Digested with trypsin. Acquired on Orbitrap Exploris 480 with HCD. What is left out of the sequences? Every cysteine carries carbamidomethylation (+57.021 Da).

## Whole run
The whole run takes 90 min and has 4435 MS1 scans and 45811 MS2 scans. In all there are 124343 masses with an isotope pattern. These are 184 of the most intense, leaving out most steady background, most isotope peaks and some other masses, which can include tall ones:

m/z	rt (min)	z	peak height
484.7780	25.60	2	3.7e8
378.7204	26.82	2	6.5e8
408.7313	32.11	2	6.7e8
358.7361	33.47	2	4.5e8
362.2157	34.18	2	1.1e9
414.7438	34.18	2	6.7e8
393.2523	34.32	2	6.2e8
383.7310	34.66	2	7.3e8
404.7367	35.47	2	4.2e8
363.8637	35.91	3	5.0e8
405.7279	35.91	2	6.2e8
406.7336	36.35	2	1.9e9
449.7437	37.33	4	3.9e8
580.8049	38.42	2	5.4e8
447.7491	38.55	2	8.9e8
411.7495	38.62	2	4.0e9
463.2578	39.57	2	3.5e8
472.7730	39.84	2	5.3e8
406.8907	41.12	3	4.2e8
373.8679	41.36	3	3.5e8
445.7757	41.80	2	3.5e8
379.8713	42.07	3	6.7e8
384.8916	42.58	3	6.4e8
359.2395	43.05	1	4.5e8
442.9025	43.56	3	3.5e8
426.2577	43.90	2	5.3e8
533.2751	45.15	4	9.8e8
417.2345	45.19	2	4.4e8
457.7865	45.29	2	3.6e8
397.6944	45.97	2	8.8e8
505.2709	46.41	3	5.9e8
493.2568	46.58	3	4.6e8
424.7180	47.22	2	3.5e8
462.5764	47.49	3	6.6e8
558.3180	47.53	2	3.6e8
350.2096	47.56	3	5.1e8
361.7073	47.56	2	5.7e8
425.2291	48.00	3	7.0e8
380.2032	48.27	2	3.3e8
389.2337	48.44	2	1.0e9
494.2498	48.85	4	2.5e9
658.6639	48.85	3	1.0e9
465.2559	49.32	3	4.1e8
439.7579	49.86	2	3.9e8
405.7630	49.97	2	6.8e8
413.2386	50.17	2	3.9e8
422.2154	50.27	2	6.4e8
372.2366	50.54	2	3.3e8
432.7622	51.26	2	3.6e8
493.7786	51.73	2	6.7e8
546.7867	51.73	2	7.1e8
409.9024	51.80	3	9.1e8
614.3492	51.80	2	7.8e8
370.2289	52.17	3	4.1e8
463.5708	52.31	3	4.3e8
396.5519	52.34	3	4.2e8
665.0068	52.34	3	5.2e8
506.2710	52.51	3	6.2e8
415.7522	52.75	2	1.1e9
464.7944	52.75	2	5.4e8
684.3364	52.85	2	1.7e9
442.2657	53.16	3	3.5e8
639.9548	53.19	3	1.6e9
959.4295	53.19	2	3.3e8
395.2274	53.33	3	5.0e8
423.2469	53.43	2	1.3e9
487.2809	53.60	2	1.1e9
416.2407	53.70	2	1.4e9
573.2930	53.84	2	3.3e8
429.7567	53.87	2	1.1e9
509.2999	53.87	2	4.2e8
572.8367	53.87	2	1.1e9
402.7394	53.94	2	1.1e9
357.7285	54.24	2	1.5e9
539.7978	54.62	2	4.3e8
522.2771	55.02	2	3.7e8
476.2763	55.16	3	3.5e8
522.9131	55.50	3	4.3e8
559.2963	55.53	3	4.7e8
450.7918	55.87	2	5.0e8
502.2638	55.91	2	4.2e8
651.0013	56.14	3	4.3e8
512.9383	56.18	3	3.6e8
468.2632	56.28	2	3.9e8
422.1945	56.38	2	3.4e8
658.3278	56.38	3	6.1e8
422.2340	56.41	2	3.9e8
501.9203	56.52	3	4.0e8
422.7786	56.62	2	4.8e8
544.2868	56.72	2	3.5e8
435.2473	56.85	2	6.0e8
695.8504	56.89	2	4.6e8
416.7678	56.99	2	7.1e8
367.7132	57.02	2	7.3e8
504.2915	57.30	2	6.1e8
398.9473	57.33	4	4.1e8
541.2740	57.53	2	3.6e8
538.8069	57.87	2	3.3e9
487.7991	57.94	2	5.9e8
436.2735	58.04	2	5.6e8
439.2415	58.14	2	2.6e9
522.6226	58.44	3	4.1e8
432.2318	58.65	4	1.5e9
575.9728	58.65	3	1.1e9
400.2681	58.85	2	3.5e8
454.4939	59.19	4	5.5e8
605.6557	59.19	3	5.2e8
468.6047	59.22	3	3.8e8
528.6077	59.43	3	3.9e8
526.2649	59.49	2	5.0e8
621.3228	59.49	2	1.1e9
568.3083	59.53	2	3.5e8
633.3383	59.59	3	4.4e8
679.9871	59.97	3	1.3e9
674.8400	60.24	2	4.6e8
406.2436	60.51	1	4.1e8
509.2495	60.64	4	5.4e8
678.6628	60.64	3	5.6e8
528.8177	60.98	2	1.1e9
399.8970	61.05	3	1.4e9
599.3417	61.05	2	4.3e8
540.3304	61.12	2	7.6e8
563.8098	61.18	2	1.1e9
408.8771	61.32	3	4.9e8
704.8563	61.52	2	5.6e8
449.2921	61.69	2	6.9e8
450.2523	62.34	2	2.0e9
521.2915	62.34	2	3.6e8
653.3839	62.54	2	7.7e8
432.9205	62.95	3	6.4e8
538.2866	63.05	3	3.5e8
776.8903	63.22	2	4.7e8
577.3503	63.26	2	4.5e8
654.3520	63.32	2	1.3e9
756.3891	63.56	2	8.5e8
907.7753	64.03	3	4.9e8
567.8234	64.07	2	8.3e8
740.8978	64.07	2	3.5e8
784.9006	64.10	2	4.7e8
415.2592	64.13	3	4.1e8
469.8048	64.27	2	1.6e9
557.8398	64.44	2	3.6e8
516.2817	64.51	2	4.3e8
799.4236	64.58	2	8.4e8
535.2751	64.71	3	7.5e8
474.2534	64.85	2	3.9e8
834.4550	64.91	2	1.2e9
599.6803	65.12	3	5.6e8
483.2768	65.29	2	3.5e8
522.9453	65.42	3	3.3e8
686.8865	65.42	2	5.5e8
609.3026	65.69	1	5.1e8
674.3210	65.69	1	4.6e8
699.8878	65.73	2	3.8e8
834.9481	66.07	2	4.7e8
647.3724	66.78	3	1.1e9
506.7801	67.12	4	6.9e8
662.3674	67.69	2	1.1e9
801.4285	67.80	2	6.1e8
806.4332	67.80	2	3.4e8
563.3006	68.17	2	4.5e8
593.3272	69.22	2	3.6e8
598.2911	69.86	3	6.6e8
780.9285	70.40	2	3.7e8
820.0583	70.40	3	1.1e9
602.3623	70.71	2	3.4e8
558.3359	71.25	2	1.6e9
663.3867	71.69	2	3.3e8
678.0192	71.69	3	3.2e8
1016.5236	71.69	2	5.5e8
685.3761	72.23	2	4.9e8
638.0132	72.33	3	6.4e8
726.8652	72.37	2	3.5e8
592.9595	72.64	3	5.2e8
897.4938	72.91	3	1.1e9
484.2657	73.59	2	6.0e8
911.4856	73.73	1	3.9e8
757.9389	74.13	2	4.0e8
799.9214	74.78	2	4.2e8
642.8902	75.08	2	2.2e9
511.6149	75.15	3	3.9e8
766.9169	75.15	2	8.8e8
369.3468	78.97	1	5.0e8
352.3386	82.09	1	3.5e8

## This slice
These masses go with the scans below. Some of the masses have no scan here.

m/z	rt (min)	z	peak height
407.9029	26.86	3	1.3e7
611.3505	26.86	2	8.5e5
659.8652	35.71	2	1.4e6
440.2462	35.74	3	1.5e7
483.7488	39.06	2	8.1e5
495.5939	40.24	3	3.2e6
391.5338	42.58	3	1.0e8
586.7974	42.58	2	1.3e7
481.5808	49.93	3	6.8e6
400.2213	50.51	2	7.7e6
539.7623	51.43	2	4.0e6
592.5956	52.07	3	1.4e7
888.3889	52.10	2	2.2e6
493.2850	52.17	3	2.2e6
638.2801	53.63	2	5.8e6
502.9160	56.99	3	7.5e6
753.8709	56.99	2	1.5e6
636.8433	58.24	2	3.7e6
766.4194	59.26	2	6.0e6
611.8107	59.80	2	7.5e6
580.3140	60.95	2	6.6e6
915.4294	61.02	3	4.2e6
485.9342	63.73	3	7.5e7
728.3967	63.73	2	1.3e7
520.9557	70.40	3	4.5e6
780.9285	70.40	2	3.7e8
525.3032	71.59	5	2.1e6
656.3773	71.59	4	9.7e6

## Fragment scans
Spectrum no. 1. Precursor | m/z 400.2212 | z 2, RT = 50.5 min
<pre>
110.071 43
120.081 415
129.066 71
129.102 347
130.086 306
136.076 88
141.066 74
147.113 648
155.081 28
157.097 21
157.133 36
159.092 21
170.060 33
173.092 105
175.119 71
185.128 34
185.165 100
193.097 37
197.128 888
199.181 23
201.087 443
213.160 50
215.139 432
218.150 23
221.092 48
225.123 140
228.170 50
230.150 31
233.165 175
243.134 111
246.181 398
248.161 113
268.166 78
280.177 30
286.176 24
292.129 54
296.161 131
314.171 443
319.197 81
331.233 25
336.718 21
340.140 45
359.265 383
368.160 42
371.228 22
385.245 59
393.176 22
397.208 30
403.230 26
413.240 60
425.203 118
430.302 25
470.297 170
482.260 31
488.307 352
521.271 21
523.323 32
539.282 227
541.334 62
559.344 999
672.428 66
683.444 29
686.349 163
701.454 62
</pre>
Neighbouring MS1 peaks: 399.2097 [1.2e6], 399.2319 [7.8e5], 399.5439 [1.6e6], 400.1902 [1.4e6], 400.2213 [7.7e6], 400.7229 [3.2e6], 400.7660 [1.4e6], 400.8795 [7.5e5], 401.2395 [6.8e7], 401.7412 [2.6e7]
Fragment ions: 147.113 is y1 | 248.161 is y2 | 319.197 is y3 | 482.260 is y4 | 539.282 is y5 | 686.349 is y6 | 129.102 is y1-H2O | 130.086 is y1-NH3 | 230.150 is y2-H2O | 521.271 is y5-H2O | 233.165 is a2 | 292.129 is int(GYA) | 368.160 is int(FGY) | 393.176 is int(GYAT) | 120.081 is Imm-F | 136.076 is Imm-Y
Candidate peptides:
  LFGYATK: 99%

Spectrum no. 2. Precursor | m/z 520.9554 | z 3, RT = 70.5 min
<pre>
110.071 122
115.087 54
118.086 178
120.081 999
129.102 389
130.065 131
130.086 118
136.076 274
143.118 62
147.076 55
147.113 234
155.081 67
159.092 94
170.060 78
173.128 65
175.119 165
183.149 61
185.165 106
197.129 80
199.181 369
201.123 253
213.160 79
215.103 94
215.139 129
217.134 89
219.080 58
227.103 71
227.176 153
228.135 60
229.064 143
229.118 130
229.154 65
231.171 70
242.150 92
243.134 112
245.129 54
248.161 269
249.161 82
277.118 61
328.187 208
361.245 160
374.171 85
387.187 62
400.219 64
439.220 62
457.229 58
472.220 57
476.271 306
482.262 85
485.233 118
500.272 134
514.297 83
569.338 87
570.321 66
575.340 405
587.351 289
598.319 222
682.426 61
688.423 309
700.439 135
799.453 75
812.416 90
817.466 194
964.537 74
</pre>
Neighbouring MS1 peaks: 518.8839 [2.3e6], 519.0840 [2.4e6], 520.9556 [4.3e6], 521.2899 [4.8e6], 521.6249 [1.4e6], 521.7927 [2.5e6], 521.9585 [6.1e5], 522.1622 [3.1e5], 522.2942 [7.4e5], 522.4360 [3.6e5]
Fragment ions: 147.113 is y1 | 248.161 is y2 | 361.245 is y3 | 476.271 is y4 | 575.340 is y5 | 688.423 is y6 | 817.466 is y7 | 964.537 is y8 | 227.176 is b2 | 500.272 is b5 | 129.102 is y1-H2O | 130.086 is y1-NH3 | 799.453 is y7-H2O | 482.262 is b5-H2O | 199.181 is a2 | 155.081 is int(GP) | 185.165 is int(IV-CO) | 197.129 is int(IT-H2O) | 201.123 is int(DI-CO) | 213.160 is int(IV) | 215.103 is int(VD) | 215.139 is int(IT) | 217.134 is int(PF-CO) | 229.118 is int(DI) | 243.134 is int(IE) | 245.129 is int(PF) | 277.118 is int(FE) | 328.187 is int(IVD) | 374.171 is int(PFE) | 387.187 is int(IESG) | 457.229 is int(EIVD) | 120.081 is Imm-F
Candidate peptides:
  LIESGPFEIVDITK: 99%

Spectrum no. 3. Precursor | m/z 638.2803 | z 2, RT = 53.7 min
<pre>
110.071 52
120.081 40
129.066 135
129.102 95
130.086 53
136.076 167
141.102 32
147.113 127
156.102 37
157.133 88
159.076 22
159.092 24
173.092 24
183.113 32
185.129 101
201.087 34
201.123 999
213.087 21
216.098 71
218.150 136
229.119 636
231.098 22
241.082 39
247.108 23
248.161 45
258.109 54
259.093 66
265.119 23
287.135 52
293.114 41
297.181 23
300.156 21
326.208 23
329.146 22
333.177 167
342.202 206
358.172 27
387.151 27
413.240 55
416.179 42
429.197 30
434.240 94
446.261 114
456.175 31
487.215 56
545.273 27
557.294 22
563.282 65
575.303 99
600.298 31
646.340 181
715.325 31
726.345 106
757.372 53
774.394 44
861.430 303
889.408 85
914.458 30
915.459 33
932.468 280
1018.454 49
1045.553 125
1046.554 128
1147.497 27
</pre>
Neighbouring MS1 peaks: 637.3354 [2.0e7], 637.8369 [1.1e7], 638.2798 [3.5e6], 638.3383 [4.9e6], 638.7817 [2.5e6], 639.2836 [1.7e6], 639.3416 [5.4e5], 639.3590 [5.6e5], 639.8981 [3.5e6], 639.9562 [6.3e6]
Fragment ions: 147.113 is y1 | 248.161 is y2 | 434.240 is y3 | 563.282 is y4 | 726.345 is y5 | 889.408 is y6 | 1018.454 is y7 | 1147.497 is y8 | 129.066 is b2 | 258.109 is b3 | 387.151 is b4 | 129.102 is y1-H2O | 130.086 is y1-NH3 | 545.273 is y4-H2O | 136.076 is Imm-Y | 159.092 is Imm-W
Candidate peptides:
  GAEEYYEWTK: 99%
Another precursor seems to contribute: DILASQAEIDAK (2+), giving 218.150 is y2 | 229.119 is b2 | 333.177 is y3 | 342.202 is b3 | 413.240 is b4 | 446.261 is y4 | 575.303 is y5 | 646.340 is y6 | 774.394 is y7 | 861.430 is y8 | 932.468 is y9 | 1045.553 is y10

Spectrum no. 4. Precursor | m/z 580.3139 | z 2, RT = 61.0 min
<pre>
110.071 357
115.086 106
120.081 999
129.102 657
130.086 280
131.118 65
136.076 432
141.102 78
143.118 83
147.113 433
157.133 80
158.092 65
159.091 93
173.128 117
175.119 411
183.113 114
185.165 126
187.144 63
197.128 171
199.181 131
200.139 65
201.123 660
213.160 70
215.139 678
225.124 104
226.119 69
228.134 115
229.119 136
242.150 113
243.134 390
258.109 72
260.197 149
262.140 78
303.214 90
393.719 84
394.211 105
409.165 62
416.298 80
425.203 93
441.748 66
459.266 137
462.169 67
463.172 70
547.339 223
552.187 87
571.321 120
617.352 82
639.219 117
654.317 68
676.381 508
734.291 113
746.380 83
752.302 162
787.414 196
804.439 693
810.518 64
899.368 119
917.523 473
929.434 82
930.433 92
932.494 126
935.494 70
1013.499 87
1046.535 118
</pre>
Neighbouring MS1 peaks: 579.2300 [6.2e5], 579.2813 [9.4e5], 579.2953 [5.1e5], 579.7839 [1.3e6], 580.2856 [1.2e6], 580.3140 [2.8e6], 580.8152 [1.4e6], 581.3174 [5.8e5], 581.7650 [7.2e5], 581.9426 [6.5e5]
Fragment ions: 147.113 is y1 | 260.197 is y2 | 617.352 is y5 | 932.494 is y8 | 1046.535 is y9 | 228.134 is b2 | 129.102 is y1-H2O | 130.086 is y1-NH3 | 200.139 is a2
Candidate peptides:
  INSDILDEIK: 90%

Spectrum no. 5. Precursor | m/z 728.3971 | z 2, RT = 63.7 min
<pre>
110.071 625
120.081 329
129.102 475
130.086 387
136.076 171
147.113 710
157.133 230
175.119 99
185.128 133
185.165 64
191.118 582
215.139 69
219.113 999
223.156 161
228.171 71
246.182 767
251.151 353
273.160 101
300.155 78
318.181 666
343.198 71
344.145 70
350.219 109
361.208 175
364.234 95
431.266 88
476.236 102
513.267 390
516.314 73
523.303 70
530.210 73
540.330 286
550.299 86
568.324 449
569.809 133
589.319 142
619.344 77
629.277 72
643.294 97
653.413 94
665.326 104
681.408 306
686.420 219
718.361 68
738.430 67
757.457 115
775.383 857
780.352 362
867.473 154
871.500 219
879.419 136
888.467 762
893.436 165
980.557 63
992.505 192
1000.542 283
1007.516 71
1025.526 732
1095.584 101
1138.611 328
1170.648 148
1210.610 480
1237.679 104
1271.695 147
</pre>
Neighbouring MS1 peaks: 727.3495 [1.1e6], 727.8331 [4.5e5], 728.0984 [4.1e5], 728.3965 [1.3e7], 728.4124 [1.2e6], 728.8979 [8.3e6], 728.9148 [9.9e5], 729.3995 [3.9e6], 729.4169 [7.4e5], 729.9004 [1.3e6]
Fragment ions: 147.113 is y1 | 246.182 is y2 | 361.208 is y3 | 476.236 is y4 | 589.319 is y5 | 718.361 is y6 | 775.383 is y7 | 888.467 is y8 | 1025.526 is y9 | 513.267 is y9++ | 1138.611 is y10 | 569.809 is y10++ | 1237.679 is y11 | 619.344 is y11++ | 219.113 is b2 | 318.181 is b3 | 431.266 is b4 | 568.324 is b5 | 681.408 is b6 | 738.430 is b7 | 867.473 is b8 | 980.557 is b9 | 1095.584 is b10 | 1210.610 is b11 | 129.102 is y1-H2O | 130.086 is y1-NH3 | 228.171 is y2-H2O | 343.198 is y3-H2O | 1007.516 is y9-H2O | 191.118 is a2 | 540.330 is a5 | 653.413 is a6 | 223.156 is int(LH-CO) | 251.151 is int(LH) | 300.155 is int(LGE) | 344.145 is int(LDD) | 350.219 is int(VLH) | 364.234 is int(LHL) | 110.071 is Imm-H | 120.081 is Imm-F
Candidate peptides:
  AFVLHLGELDDVK: 99%

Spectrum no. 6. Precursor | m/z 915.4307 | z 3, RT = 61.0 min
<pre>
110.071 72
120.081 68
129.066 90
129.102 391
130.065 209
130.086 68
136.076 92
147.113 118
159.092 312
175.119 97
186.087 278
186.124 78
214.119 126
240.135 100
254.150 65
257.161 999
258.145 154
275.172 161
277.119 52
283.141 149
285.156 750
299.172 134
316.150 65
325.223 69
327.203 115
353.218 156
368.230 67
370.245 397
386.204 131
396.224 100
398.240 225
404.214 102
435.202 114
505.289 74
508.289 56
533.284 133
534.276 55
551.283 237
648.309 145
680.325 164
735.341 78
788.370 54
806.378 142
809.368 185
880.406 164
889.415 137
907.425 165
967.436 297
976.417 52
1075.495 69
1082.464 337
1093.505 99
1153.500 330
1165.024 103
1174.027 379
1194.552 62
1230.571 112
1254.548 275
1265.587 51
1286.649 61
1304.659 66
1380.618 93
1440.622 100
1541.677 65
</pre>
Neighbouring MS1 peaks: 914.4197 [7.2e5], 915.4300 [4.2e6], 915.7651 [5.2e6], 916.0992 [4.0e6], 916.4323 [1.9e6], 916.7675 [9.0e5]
Fragment ions: 147.113 is y1 | 275.172 is y2 | 404.214 is y3 | 551.283 is y4 | 680.325 is y5 | 809.368 is y6 | 880.406 is y7 | 967.436 is y8 | 1082.464 is y9 | 1153.500 is y10 | 1254.548 is y11 | 1440.622 is y12 | 1541.677 is y13 | 976.417 is y17++ | 1174.027 is y21++ | 1230.571 is y22++ | 129.066 is b2 | 186.087 is b3 | 285.156 is b4 | 398.240 is b5 | 1304.659 is b14 | 129.102 is y1-H2O | 130.086 is y1-NH3 | 257.161 is y2-H2O | 258.145 is y2-NH3 | 386.204 is y3-H2O | 1165.024 is y21-H2O++ | 1286.649 is b14-H2O | 370.245 is a5 | 214.119 is int(GGV) | 277.119 is int(EF) | 283.141 is int(PAN) | 299.172 is int(ANL) | 327.203 is int(GGVL) | 396.224 is int(LPAN) | 533.284 is int(PANLH) | 648.309 is int(PANLHD) | 110.071 is Imm-H | 120.081 is Imm-F | 159.092 is Imm-W
Candidate peptides:
  AGGVLPANLHDSATWTADSAEEFEQK: 99%

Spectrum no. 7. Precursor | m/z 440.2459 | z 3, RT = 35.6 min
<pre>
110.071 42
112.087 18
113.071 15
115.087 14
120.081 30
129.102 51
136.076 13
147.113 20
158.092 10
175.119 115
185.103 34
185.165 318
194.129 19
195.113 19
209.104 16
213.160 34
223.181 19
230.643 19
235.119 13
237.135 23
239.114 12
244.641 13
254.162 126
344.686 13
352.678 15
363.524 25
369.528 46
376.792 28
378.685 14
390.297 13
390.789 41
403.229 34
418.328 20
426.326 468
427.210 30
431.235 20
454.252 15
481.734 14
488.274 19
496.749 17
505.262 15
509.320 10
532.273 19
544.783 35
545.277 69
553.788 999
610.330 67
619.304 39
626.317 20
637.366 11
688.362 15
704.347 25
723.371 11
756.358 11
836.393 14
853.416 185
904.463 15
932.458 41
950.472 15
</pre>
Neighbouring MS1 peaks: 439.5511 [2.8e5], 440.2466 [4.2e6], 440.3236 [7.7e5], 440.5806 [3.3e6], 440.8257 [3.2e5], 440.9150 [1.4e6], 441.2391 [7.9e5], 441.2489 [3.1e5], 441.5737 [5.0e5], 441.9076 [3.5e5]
Fragment ions: 175.119 is y1 | 403.229 is y3 | 532.273 is y4 | 619.304 is y5 | 756.358 is y6 | 378.685 is y6++ | 853.416 is y7 | 427.210 is y7++ | 505.262 is y8++ | 553.788 is y9++ | 369.528 is y9+++ | 610.330 is y10++ | 213.160 is b2 | 158.092 is y1-NH3 | 836.393 is y7-NH3 | 496.749 is y8-NH3++ | 544.783 is y9-H2O++ | 545.277 is y9-NH3++ | 185.165 is a2 | 235.119 is int(PH) | 254.162 is int(PR) | 488.274 is int(PRPH) | 704.347 is int(PRPHSE) | 110.071 is Imm-H | 112.087 is Imm-R-NH3
Candidate peptides:
  VIPRPHSEVER: 99%

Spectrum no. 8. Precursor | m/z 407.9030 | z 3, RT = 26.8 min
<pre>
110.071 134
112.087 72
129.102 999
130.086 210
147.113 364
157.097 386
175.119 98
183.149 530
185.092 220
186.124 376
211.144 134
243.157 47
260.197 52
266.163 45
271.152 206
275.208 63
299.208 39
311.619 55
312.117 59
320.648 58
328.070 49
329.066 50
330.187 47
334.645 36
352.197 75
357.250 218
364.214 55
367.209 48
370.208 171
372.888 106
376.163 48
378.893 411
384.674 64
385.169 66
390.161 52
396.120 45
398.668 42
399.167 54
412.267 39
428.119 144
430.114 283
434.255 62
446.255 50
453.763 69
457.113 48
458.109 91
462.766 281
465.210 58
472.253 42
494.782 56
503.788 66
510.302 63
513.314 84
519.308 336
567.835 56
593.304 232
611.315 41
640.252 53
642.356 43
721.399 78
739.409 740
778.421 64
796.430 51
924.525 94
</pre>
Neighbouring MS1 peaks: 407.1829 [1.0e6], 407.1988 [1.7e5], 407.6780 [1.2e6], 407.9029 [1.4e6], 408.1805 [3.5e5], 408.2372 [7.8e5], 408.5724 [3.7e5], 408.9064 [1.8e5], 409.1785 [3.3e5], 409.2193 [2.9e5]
Fragment ions: 147.113 is y1 | 275.208 is y2 | 412.267 is y3 | 513.314 is y4 | 642.356 is y5 | 739.409 is y6 | 370.208 is y6++ | 434.255 is y7++ | 924.525 is y8 | 462.766 is y8++ | 519.308 is y9++ | 567.835 is y10++ | 378.893 is y10+++ | 185.092 is b2 | 129.102 is y1-H2O | 130.086 is y1-NH3 | 721.399 is y6-H2O | 453.763 is y8-H2O++ | 510.302 is y9-H2O++ | 157.097 is a2 | 299.208 is int(IGK) | 367.209 is int(THK) | 465.210 is int(PETH) | 593.304 is int(PETHK) | 110.071 is Imm-H
Candidate peptides:
  SPIGKPETHKK: 99%

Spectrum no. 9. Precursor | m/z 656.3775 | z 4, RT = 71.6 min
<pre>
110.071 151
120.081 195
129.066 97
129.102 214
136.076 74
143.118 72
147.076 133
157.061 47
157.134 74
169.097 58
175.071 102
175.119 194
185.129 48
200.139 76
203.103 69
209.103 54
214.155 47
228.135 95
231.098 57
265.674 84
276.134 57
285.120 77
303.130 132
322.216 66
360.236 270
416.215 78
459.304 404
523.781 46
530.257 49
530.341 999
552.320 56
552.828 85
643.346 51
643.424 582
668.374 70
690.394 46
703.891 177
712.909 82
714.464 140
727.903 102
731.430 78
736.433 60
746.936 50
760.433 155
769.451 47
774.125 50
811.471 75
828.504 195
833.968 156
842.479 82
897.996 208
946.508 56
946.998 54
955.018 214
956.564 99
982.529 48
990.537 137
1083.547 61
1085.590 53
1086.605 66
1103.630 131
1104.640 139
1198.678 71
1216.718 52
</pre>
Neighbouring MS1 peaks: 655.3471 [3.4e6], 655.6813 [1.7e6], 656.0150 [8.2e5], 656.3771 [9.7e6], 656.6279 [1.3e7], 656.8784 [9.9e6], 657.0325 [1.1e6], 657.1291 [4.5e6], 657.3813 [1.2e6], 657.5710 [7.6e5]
Fragment ions: 175.119 is y1 | 360.236 is y3 | 459.304 is y4 | 530.341 is y5 | 265.674 is y5++ | 643.424 is y6 | 322.216 is y6++ | 714.464 is y7 | 828.504 is y8 | 956.564 is y9 | 1103.630 is y10 | 552.320 is y10++ | 1216.718 is y11 | 712.909 is y13++ | 769.451 is y14++ | 736.433 is y20+++ | 774.125 is y21+++ | 175.071 is b2 | 303.130 is b3 | 416.215 is b4 | 530.257 is b5 | 643.346 is b6 | 1085.590 is b10 | 1198.678 is b11 | 668.374 is b12++ | 703.891 is b13++ | 760.433 is b14++ | 833.968 is b15++ | 897.996 is b16++ | 955.018 is b17++ | 990.537 is b18++ | 811.471 is y8-NH3 | 1086.605 is y10-NH3 | 157.061 is b2-H2O | 285.120 is b3-H2O | 946.508 is b17-NH3++ | 147.076 is a2 | 157.134 is int(AI-CO) | 185.129 is int(AI) | 200.139 is int(LN-CO) | 209.103 is int(HA) | 228.135 is int(LN) | 276.134 is int(FQ) | 110.071 is Imm-H | 120.081 is Imm-F | 1104.640 is y10 isotope
Candidate peptides:
  SSQLNLSNKIIHAIFQNALAVGKR: 99%

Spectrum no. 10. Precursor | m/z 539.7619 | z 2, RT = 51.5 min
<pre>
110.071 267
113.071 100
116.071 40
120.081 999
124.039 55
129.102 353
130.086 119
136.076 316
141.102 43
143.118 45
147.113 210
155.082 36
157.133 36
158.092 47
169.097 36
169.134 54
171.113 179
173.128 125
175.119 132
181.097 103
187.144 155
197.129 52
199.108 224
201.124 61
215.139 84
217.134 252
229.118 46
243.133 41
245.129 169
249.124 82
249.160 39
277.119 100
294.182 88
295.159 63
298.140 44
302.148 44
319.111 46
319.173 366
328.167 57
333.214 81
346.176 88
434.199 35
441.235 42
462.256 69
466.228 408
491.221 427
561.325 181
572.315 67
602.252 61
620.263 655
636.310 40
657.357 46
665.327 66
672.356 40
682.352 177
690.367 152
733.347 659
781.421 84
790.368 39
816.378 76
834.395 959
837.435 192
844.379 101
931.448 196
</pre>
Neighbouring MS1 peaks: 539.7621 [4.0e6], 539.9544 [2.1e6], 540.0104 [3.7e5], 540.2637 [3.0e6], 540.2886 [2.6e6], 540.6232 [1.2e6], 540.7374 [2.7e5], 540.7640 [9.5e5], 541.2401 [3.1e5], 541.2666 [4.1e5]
Fragment ions: 175.119 is y1 | 319.173 is y3 | 434.199 is y4 | 491.221 is y5 | 620.263 is y6 | 733.347 is y7 | 834.395 is y8 | 931.448 is y9 | 466.228 is y9++ | 245.129 is b2 | 346.176 is b3 | 158.092 is y1-NH3 | 302.148 is y3-NH3 | 602.252 is y6-H2O | 816.378 is y8-H2O | 328.167 is b3-H2O | 217.134 is a2 | 171.113 is int(PT-CO) | 181.097 is int(PT-H2O) | 187.144 is int(TL-CO) | 197.129 is int(TL-H2O) | 199.108 is int(PT) | 215.139 is int(TL) | 243.133 is int(LE) | 441.235 is int(PTLE) | 120.081 is Imm-F
Candidate peptides:
  FPTLEGDSGR: 99%

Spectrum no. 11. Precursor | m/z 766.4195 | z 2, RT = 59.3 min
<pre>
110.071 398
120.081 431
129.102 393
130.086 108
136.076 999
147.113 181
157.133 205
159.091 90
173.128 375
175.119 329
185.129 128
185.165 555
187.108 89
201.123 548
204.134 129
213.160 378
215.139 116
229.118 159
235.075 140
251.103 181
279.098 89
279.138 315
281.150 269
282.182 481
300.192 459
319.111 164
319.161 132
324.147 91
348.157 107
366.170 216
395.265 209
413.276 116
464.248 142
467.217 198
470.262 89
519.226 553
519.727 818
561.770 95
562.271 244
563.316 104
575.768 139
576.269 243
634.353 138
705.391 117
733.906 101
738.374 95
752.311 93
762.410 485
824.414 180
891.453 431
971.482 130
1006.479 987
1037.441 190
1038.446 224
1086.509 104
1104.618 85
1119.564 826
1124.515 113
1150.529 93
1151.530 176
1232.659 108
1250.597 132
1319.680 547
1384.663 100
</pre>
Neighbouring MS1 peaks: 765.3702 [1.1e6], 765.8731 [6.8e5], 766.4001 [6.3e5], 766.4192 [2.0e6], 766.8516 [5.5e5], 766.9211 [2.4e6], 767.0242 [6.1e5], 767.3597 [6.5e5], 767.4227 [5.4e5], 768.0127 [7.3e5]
Fragment ions: 175.119 is y1 | 464.248 is y4 | 563.316 is y5 | 634.353 is y6 | 705.391 is y7 | 762.410 is y8 | 891.453 is y9 | 1006.479 is y10 | 1119.564 is y11 | 1232.659 is y12 | 1319.680 is y13 | 213.160 is b2 | 300.192 is b3 | 413.276 is b4 | 282.182 is b3-H2O | 395.265 is b4-H2O | 185.165 is a2
Candidate peptides:
  IVSIIDEGAAVTTSR: 99%

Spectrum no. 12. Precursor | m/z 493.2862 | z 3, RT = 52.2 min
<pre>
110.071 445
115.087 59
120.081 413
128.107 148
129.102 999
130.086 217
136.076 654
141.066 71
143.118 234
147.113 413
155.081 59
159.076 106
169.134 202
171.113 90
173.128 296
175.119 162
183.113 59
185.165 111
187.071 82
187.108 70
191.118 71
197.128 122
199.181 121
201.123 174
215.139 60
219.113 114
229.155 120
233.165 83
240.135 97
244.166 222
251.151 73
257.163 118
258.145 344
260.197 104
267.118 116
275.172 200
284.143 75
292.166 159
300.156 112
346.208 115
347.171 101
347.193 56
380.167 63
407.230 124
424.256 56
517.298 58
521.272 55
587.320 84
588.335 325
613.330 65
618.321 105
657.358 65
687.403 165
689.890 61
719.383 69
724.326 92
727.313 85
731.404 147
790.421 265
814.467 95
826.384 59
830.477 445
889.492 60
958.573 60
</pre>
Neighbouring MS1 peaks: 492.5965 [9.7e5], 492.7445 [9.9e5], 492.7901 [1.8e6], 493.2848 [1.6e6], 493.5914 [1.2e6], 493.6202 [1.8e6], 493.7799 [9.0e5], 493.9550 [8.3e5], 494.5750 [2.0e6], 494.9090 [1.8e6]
Fragment ions: 147.113 is y1 | 244.166 is y2 | 407.230 is y3 | 521.272 is y4 | 830.477 is y7 | 958.573 is y8 | 689.890 is y12++ | 201.123 is b2 | 258.145 is b3 | 129.102 is y1-H2O | 130.086 is y1-NH3 | 183.113 is b2-H2O | 240.135 is b3-H2O | 173.128 is a2 | 424.256 is int(PLVN) | 587.320 is int(PLVNY) | 136.076 is Imm-Y
Candidate peptides:
  VTGVYKPLVNYPK: 99%

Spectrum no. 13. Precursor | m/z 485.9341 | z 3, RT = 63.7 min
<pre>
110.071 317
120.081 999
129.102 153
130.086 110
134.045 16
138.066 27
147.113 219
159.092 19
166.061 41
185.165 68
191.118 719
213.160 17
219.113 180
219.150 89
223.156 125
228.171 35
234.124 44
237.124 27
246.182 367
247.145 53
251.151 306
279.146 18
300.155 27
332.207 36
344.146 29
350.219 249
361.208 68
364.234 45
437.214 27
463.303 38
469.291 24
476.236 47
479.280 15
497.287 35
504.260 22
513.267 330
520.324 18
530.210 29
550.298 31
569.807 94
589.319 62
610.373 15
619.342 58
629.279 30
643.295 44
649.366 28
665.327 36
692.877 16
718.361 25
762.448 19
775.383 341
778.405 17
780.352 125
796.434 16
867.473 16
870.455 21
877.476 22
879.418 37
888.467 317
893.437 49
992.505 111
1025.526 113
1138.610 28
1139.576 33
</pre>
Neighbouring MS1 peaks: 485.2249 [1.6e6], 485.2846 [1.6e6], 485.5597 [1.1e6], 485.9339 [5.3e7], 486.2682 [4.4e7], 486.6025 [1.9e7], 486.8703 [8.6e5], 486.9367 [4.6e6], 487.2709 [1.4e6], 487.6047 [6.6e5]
Same neutral mass as scan 5, at another charge and at about the same time. Shared peaks include scan 5's y6, y7, y8, y9, y9++, y10, y10++ and y11++.
Fragment ions: 147.113 is y1 | 246.182 is y2 | 361.208 is y3 | 476.236 is y4 | 589.319 is y5 | 718.361 is y6 | 775.383 is y7 | 888.467 is y8 | 1025.526 is y9 | 513.267 is y9++ | 1138.610 is y10 | 569.807 is y10++ | 619.342 is y11++ | 692.877 is y12++ | 219.113 is b2 | 867.473 is b8 | 129.102 is y1-H2O | 130.086 is y1-NH3 | 228.171 is y2-H2O | 870.455 is y8-H2O | 504.260 is y9-H2O++ | 191.118 is a2 | 185.165 is int(VL-CO) | 213.160 is int(VL) | 219.150 is int(FV-CO) | 223.156 is int(LH-CO) | 247.145 is int(FV) | 251.151 is int(LH) | 300.155 is int(LGE) | 344.146 is int(LDD) | 350.219 is int(VLH) | 364.234 is int(LHL) | 437.214 is int(HLGE) | 463.303 is int(VLHL) | 497.287 is int(FVLH) | 110.071 is Imm-H | 120.081 is Imm-F
Candidate peptides:
  AFVLHLGELDDVK: 99%

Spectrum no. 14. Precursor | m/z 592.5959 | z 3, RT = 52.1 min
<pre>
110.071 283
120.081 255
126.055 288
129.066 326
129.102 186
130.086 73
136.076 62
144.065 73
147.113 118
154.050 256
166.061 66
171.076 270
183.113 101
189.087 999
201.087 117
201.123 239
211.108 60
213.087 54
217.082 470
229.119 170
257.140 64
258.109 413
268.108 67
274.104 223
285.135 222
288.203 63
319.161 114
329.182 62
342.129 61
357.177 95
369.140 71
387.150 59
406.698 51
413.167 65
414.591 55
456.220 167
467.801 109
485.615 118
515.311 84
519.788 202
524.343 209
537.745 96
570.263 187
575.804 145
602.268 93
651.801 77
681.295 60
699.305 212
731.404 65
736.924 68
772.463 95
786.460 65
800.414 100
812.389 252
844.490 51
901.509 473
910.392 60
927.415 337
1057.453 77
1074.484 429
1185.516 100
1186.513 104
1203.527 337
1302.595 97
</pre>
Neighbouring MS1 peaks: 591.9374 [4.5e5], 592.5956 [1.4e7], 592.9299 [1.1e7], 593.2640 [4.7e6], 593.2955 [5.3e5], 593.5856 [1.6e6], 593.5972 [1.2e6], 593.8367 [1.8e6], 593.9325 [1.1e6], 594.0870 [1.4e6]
Fragment ions: 147.113 is y1 | 319.161 is y3 | 456.220 is y4 | 570.263 is y5 | 699.305 is y6 | 812.389 is y7 | 406.698 is y7++ | 927.415 is y8 | 1074.484 is y9 | 537.745 is y9++ | 1203.527 is y10 | 602.268 is y10++ | 1302.595 is y11 | 651.801 is y11++ | 217.082 is b2 | 274.104 is b3 | 129.102 is y1-H2O | 130.086 is y1-NH3 | 681.295 is y6-H2O | 910.392 is y8-NH3 | 1057.453 is y9-NH3 | 1185.516 is y10-H2O | 189.087 is a2 | 129.066 is int(GA) | 201.087 is int(AE) | 201.123 is int(EV-CO) | 211.108 is int(EV-H2O) | 229.119 is int(EV) | 258.109 is int(EGA) | 357.177 is int(LEN) | 387.150 is int(EGAE) | 110.071 is Imm-H | 120.081 is Imm-F | 1186.513 is y10-H2O isotope
Candidate peptides:
  SEGAEVEFDLENHGDK: 99%

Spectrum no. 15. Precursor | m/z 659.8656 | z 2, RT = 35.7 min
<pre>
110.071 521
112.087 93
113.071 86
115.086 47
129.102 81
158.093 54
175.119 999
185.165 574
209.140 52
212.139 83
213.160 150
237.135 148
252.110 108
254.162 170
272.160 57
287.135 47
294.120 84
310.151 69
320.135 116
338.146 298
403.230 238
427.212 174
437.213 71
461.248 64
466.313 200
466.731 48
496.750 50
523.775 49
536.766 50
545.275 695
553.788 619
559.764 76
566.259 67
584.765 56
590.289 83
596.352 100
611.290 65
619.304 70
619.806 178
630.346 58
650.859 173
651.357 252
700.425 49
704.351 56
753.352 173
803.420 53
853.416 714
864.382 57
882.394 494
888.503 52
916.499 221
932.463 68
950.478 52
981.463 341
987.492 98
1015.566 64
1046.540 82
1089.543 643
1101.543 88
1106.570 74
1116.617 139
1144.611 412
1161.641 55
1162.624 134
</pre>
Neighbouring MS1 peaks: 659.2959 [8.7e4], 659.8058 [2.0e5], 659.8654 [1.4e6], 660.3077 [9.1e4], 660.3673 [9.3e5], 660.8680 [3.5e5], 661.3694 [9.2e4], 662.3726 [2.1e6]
The same neutral mass as scan 7, in a different charge state and at about the same time. Recurring here: scan 7's b2, y1, y3, y5, y7, y7++ and y9++.
Fragment ions: 175.119 is y1 | 403.230 is y3 | 619.304 is y5 | 853.416 is y7 | 427.212 is y7++ | 1106.570 is y9 | 553.788 is y9++ | 213.160 is b2 | 466.313 is b4 | 700.425 is b6 | 916.499 is b8 | 1015.566 is b9 | 1144.611 is b10 | 158.093 is y1-NH3 | 287.135 is y2-NH3 | 496.750 is y8-NH3++ | 1089.543 is y9-NH3 | 545.275 is y9-NH3++ | 185.165 is a2 | 888.503 is a8 | 1116.617 is a10 | 650.859 is prec-H2O++ | 651.357 is prec-NH3++ | 254.162 is int(PR) | 704.351 is int(PRPHSE) | 110.071 is Imm-H | 112.087 is Imm-R-NH3
Candidate peptides:
  VIPRPHSEVER: 99%

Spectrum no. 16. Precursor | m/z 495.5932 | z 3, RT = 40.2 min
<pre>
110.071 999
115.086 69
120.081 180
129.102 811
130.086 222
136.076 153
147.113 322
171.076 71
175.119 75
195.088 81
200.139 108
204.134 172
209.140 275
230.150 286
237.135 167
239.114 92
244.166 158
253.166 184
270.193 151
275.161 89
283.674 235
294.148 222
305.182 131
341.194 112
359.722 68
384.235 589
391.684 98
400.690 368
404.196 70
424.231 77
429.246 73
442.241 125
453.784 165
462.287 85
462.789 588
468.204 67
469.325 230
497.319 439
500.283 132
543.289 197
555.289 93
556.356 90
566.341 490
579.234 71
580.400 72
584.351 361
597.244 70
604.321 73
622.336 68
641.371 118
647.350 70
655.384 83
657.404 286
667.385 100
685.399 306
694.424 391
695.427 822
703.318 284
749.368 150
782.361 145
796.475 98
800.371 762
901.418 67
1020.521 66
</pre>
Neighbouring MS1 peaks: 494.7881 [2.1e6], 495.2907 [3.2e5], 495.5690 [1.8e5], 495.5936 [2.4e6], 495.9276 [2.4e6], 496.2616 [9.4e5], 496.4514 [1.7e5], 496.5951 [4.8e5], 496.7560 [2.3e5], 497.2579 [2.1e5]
Fragment ions: 147.113 is y1 | 204.134 is y2 | 305.182 is y3 | 442.241 is y4 | 543.289 is y5 | 703.318 is y6 | 800.371 is y7 | 400.690 is y7++ | 901.418 is y8 | 270.193 is b2 | 384.235 is b3 | 497.319 is b4 | 584.351 is b5 | 685.399 is b6 | 129.102 is y1-H2O | 130.086 is y1-NH3 | 424.231 is y4-H2O | 782.361 is y7-H2O | 391.684 is y7-H2O++ | 253.166 is b2-NH3 | 566.341 is b5-H2O | 283.674 is b5-H2O++ | 667.385 is b6-H2O | 469.325 is a4 | 556.356 is a5 | 657.404 is a6 | 239.114 is int(TH) | 597.244 is int(PCTHT) | 110.071 is Imm-H
Candidate peptides:
  RLNLSTPCTHTGK: 99%

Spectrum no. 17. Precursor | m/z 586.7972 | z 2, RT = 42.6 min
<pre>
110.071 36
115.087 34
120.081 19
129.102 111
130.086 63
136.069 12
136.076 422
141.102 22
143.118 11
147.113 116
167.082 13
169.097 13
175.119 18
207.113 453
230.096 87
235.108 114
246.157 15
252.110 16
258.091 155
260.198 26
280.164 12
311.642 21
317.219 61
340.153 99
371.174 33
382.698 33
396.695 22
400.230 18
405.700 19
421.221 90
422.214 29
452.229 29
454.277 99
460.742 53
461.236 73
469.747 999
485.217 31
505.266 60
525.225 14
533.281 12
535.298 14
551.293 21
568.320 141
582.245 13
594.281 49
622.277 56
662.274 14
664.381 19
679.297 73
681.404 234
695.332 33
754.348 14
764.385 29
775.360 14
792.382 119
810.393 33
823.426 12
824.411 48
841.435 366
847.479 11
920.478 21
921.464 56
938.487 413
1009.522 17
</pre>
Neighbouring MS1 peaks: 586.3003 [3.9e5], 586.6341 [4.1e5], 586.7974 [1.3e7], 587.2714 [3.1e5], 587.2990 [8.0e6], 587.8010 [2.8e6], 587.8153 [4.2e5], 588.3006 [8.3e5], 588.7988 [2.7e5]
Fragment ions: 147.113 is y1 | 260.198 is y2 | 317.219 is y3 | 454.277 is y4 | 568.320 is y5 | 681.404 is y6 | 841.435 is y7 | 421.221 is y7++ | 938.487 is y8 | 469.747 is y8++ | 1009.522 is y9 | 505.266 is y9++ | 235.108 is b2 | 129.102 is y1-H2O | 130.086 is y1-NH3 | 551.293 is y5-NH3 | 664.381 is y6-NH3 | 824.411 is y7-NH3 | 921.464 is y8-NH3 | 461.236 is y8-NH3++ | 207.113 is a2 | 141.102 is int(AP-CO) | 169.097 is int(AP) | 230.096 is int(PC-CO) | 252.110 is int(NH) | 258.091 is int(PC) | 371.174 is int(PCI) | 422.214 is int(INHG) | 485.217 is int(PCIN) | 525.225 is int(CINH) | 622.277 is int(PCINH) | 679.297 is int(PCINHG) | 110.071 is Imm-H | 136.076 is Imm-Y
Candidate peptides:
  YAPCINHGLK: 99%

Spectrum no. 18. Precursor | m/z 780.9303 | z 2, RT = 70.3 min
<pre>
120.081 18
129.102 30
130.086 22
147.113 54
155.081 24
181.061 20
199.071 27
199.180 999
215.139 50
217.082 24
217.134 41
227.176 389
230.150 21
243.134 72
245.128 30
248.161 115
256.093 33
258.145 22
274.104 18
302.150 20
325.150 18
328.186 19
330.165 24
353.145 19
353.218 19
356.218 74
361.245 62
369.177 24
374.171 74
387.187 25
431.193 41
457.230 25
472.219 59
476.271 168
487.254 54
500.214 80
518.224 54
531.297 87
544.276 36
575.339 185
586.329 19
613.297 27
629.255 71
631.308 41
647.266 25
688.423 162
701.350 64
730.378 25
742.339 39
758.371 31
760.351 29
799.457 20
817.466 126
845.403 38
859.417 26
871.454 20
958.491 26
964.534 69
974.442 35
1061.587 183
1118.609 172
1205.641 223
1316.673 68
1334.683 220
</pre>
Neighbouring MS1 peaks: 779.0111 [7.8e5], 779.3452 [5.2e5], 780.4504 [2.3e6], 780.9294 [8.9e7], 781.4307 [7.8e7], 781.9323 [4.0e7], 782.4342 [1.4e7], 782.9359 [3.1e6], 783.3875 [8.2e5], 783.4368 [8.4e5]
The same neutral mass as scan 2, at another charge and at about the same time. Recurring here: that scan's y1, y2, y3, y4, y5, y6, y7 and y8.
Fragment ions: 147.113 is y1 | 248.161 is y2 | 361.245 is y3 | 476.271 is y4 | 575.339 is y5 | 688.423 is y6 | 817.466 is y7 | 964.534 is y8 | 1061.587 is y9 | 531.297 is y9++ | 1118.609 is y10 | 1205.641 is y11 | 1334.683 is y12 | 227.176 is b2 | 356.218 is b3 | 129.102 is y1-H2O | 130.086 is y1-NH3 | 230.150 is y2-H2O | 799.457 is y7-H2O | 1316.673 is y12-H2O | 199.180 is a2 | 155.081 is int(GP) | 199.071 is int(ES-H2O) | 215.139 is int(IT) | 217.082 is int(ES) | 217.134 is int(PF-CO) | 243.134 is int(IE) | 245.128 is int(PF) | 256.093 is int(ESG-H2O) | 274.104 is int(ESG) | 302.150 is int(GPF) | 328.186 is int(IVD) | 330.165 is int(IES) | 374.171 is int(PFE) | 387.187 is int(IESG) | 431.193 is int(GPFE) | 457.230 is int(EIVD) | 487.254 is int(PFEI) | 701.350 is int(PFEIVD) | 120.081 is Imm-F
Candidate peptides:
  LIESGPFEIVDITK: 99%

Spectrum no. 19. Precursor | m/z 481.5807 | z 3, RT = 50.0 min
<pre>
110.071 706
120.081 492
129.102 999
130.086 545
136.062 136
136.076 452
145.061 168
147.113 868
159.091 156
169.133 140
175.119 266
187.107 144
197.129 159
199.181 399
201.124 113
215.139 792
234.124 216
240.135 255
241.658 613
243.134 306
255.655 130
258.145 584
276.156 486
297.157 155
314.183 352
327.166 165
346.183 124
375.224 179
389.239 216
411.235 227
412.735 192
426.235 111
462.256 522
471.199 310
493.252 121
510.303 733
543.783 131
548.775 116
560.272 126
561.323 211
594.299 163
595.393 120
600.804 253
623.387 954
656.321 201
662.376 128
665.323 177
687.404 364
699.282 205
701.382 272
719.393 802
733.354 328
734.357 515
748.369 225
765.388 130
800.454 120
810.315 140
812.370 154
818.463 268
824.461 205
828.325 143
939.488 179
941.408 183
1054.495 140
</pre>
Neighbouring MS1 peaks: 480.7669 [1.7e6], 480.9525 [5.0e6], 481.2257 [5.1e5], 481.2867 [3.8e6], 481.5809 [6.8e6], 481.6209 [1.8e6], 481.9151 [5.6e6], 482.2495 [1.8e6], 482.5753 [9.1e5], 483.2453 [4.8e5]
Fragment ions: 147.113 is y1 | 276.156 is y2 | 389.239 is y3 | 687.404 is y6 | 824.461 is y7 | 412.735 is y7++ | 939.488 is y8 | 543.783 is y9++ | 600.804 is y10++ | 665.323 is y11++ | 243.134 is b2 | 941.408 is b8 | 1054.495 is b9 | 129.102 is y1-H2O | 130.086 is y1-NH3 | 258.145 is y2-H2O | 656.321 is y11-H2O++ | 215.139 is a2 | 110.071 is Imm-H | 120.081 is Imm-F
Candidate peptides:
  LENFDHGQILEK: 99%
Another precursor seems to contribute: KGQPVLVGTVSVEK (3+), giving 314.183 is b3 | 375.224 is y3 | 411.235 is b4 | 462.256 is y4 | 510.303 is b5 | 561.323 is y5 | 623.387 is b6 | 662.376 is y6 | 719.393 is y7 | 818.463 is y8

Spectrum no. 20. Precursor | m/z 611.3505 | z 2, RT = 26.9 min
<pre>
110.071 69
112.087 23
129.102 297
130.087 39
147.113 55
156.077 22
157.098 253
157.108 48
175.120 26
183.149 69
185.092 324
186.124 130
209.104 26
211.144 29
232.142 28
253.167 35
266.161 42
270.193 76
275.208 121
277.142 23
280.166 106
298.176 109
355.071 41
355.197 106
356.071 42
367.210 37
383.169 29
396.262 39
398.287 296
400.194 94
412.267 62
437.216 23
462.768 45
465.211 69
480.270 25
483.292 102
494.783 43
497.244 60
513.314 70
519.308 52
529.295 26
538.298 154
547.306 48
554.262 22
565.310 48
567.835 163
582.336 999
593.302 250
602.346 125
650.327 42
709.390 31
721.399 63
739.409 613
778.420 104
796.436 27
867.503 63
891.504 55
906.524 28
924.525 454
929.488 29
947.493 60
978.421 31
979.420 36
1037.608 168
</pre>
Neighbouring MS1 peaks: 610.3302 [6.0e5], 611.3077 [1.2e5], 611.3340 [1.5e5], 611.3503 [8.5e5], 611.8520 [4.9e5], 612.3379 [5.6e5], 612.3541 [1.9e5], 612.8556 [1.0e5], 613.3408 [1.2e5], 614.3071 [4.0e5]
The same neutral mass as scan 8, in a different charge state and at about the same time. The peaks in common include scan 8's y2, y3, y4, y6, y8, y8++, y9++ and y10++.
Fragment ions: 147.113 is y1 | 275.208 is y2 | 412.267 is y3 | 513.314 is y4 | 739.409 is y6 | 867.503 is y7 | 924.525 is y8 | 462.768 is y8++ | 1037.608 is y9 | 519.308 is y9++ | 567.835 is y10++ | 185.092 is b2 | 298.176 is b3 | 355.197 is b4 | 483.292 is b5 | 709.390 is b7 | 947.493 is b9 | 538.298 is b10++ | 129.102 is y1-H2O | 130.087 is y1-NH3 | 721.399 is y6-H2O | 280.166 is b3-H2O | 929.488 is b9-H2O | 529.295 is b10-H2O++ | 157.098 is a2 | 602.346 is prec-H2O++ | 183.149 is int(PI-CO) | 186.124 is int(GK) | 211.144 is int(PI) | 266.161 is int(HK) | 367.210 is int(THK) | 396.262 is int(PIGK) | 465.211 is int(PETH) | 593.302 is int(PETHK) | 110.071 is Imm-H
Candidate peptides:
  SPIGKPETHKK: 99%

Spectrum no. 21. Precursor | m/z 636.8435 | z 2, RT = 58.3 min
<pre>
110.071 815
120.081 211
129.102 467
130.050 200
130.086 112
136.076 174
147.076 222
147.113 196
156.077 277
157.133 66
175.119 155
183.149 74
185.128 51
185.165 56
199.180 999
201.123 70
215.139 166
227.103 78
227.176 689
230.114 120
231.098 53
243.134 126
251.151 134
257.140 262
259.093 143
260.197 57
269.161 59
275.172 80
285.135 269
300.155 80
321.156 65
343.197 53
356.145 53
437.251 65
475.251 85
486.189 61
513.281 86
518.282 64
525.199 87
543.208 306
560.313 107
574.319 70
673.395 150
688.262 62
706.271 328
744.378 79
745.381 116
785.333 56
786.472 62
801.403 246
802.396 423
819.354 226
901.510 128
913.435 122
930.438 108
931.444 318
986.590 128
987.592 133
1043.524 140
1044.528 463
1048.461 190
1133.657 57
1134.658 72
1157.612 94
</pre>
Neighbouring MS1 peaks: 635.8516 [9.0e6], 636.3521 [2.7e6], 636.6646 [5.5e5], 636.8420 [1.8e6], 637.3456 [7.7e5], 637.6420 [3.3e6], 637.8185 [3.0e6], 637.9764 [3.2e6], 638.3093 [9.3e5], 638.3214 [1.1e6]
Fragment ions: 175.119 is y1 | 560.313 is y6 | 673.395 is y7 | 901.510 is y9 | 259.093 is b2 | 231.098 is a2
Candidate peptides:
  EEIVEIAVSGAR: 70%
  something unlisted: 30%
Another precursor seems to contribute: ILLEGPEEELK (2+), giving 147.113 is y1 | 227.176 is b2 | 260.197 is y2 | 518.282 is y4 | 744.378 is y6 | 801.403 is y7 | 930.438 is y8 | 1043.524 is y9

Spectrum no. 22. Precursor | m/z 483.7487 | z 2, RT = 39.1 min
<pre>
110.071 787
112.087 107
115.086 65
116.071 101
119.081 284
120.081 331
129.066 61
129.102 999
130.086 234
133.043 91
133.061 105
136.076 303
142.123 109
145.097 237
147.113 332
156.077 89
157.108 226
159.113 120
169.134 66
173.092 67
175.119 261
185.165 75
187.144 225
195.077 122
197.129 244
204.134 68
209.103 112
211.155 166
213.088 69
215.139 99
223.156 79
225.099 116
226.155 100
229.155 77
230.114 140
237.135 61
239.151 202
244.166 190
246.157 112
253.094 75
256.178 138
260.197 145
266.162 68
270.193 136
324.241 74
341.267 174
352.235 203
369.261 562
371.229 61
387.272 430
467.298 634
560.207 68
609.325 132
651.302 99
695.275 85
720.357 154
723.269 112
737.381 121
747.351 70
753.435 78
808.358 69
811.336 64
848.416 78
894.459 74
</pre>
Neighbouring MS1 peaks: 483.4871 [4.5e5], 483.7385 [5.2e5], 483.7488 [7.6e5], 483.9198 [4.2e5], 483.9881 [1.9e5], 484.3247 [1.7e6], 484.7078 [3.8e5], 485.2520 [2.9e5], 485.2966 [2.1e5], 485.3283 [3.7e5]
Fragment ions: 147.113 is y1 | 260.197 is y2 | 609.325 is y5 | 737.381 is y6 | 230.114 is b2 | 129.102 is y1-H2O | 130.086 is y1-NH3 | 371.229 is y3-H2O | 720.357 is y6-NH3 | 848.416 is y7-NH3 | 213.088 is b2-NH3 | 136.076 is Imm-Y
Candidate peptides:
  TQQGYELK: 95%

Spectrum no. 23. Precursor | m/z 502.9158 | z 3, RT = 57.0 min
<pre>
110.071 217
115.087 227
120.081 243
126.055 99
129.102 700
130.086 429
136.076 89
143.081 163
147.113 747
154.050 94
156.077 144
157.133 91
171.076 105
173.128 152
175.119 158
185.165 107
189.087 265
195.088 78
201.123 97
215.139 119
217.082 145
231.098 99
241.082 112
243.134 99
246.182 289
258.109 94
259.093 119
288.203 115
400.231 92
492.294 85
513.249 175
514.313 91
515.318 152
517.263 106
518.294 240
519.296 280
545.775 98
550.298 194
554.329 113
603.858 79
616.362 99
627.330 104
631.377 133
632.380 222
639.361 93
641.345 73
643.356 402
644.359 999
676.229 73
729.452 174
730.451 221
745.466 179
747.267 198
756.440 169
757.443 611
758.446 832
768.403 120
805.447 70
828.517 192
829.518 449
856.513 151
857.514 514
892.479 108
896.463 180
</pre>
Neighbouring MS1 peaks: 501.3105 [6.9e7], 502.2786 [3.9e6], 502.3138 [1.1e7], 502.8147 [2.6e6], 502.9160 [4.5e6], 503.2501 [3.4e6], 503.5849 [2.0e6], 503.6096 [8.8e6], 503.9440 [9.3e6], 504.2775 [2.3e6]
Fragment ions: 175.119 is y1 | 492.294 is y4 | 639.361 is y5 | 768.403 is y6 | 896.463 is y7 | 517.263 is y8++ | 545.775 is y9++ | 217.082 is b2 | 189.087 is a2 | 110.071 is Imm-H | 120.081 is Imm-F
Candidate peptides:
  SESLGHQEFGIFR: 90%

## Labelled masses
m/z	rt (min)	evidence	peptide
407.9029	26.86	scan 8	SPIGKPETHKK
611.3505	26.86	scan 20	SPIGKPETHKK
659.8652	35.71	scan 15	VIPRPHSEVER
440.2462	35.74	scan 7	VIPRPHSEVER
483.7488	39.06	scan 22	TQQGYELK
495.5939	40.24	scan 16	RLNLSTPCTHTGK
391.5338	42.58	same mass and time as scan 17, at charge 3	YAPCINHGLK
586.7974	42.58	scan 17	YAPCINHGLK
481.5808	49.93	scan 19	LENFDHGQILEK
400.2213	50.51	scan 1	LFGYATK
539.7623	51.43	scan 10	FPTLEGDSGR
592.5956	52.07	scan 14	SEGAEVEFDLENHGDK
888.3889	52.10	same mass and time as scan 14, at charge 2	SEGAEVEFDLENHGDK
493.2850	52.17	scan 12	VTGVYKPLVNYPK
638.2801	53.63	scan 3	GAEEYYEWTK
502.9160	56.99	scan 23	SESLGHQEFGIFR
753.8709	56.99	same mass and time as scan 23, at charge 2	SESLGHQEFGIFR
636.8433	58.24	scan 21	EEIVEIAVSGAR (uncertain)
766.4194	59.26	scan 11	IVSIIDEGAAVTTSR
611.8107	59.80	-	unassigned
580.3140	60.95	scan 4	INSDILDEIK
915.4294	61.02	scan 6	AGGVLPANLHDSATWTADSAEEFEQK
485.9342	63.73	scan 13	AFVLHLGELDDVK
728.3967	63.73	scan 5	AFVLHLGELDDVK
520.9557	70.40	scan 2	LIESGPFEIVDITK
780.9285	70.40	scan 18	LIESGPFEIVDITK
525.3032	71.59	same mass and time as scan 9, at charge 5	SSQLNLSNKIIHAIFQNALAVGKR
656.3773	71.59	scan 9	SSQLNLSNKIIHAIFQNALAVGKR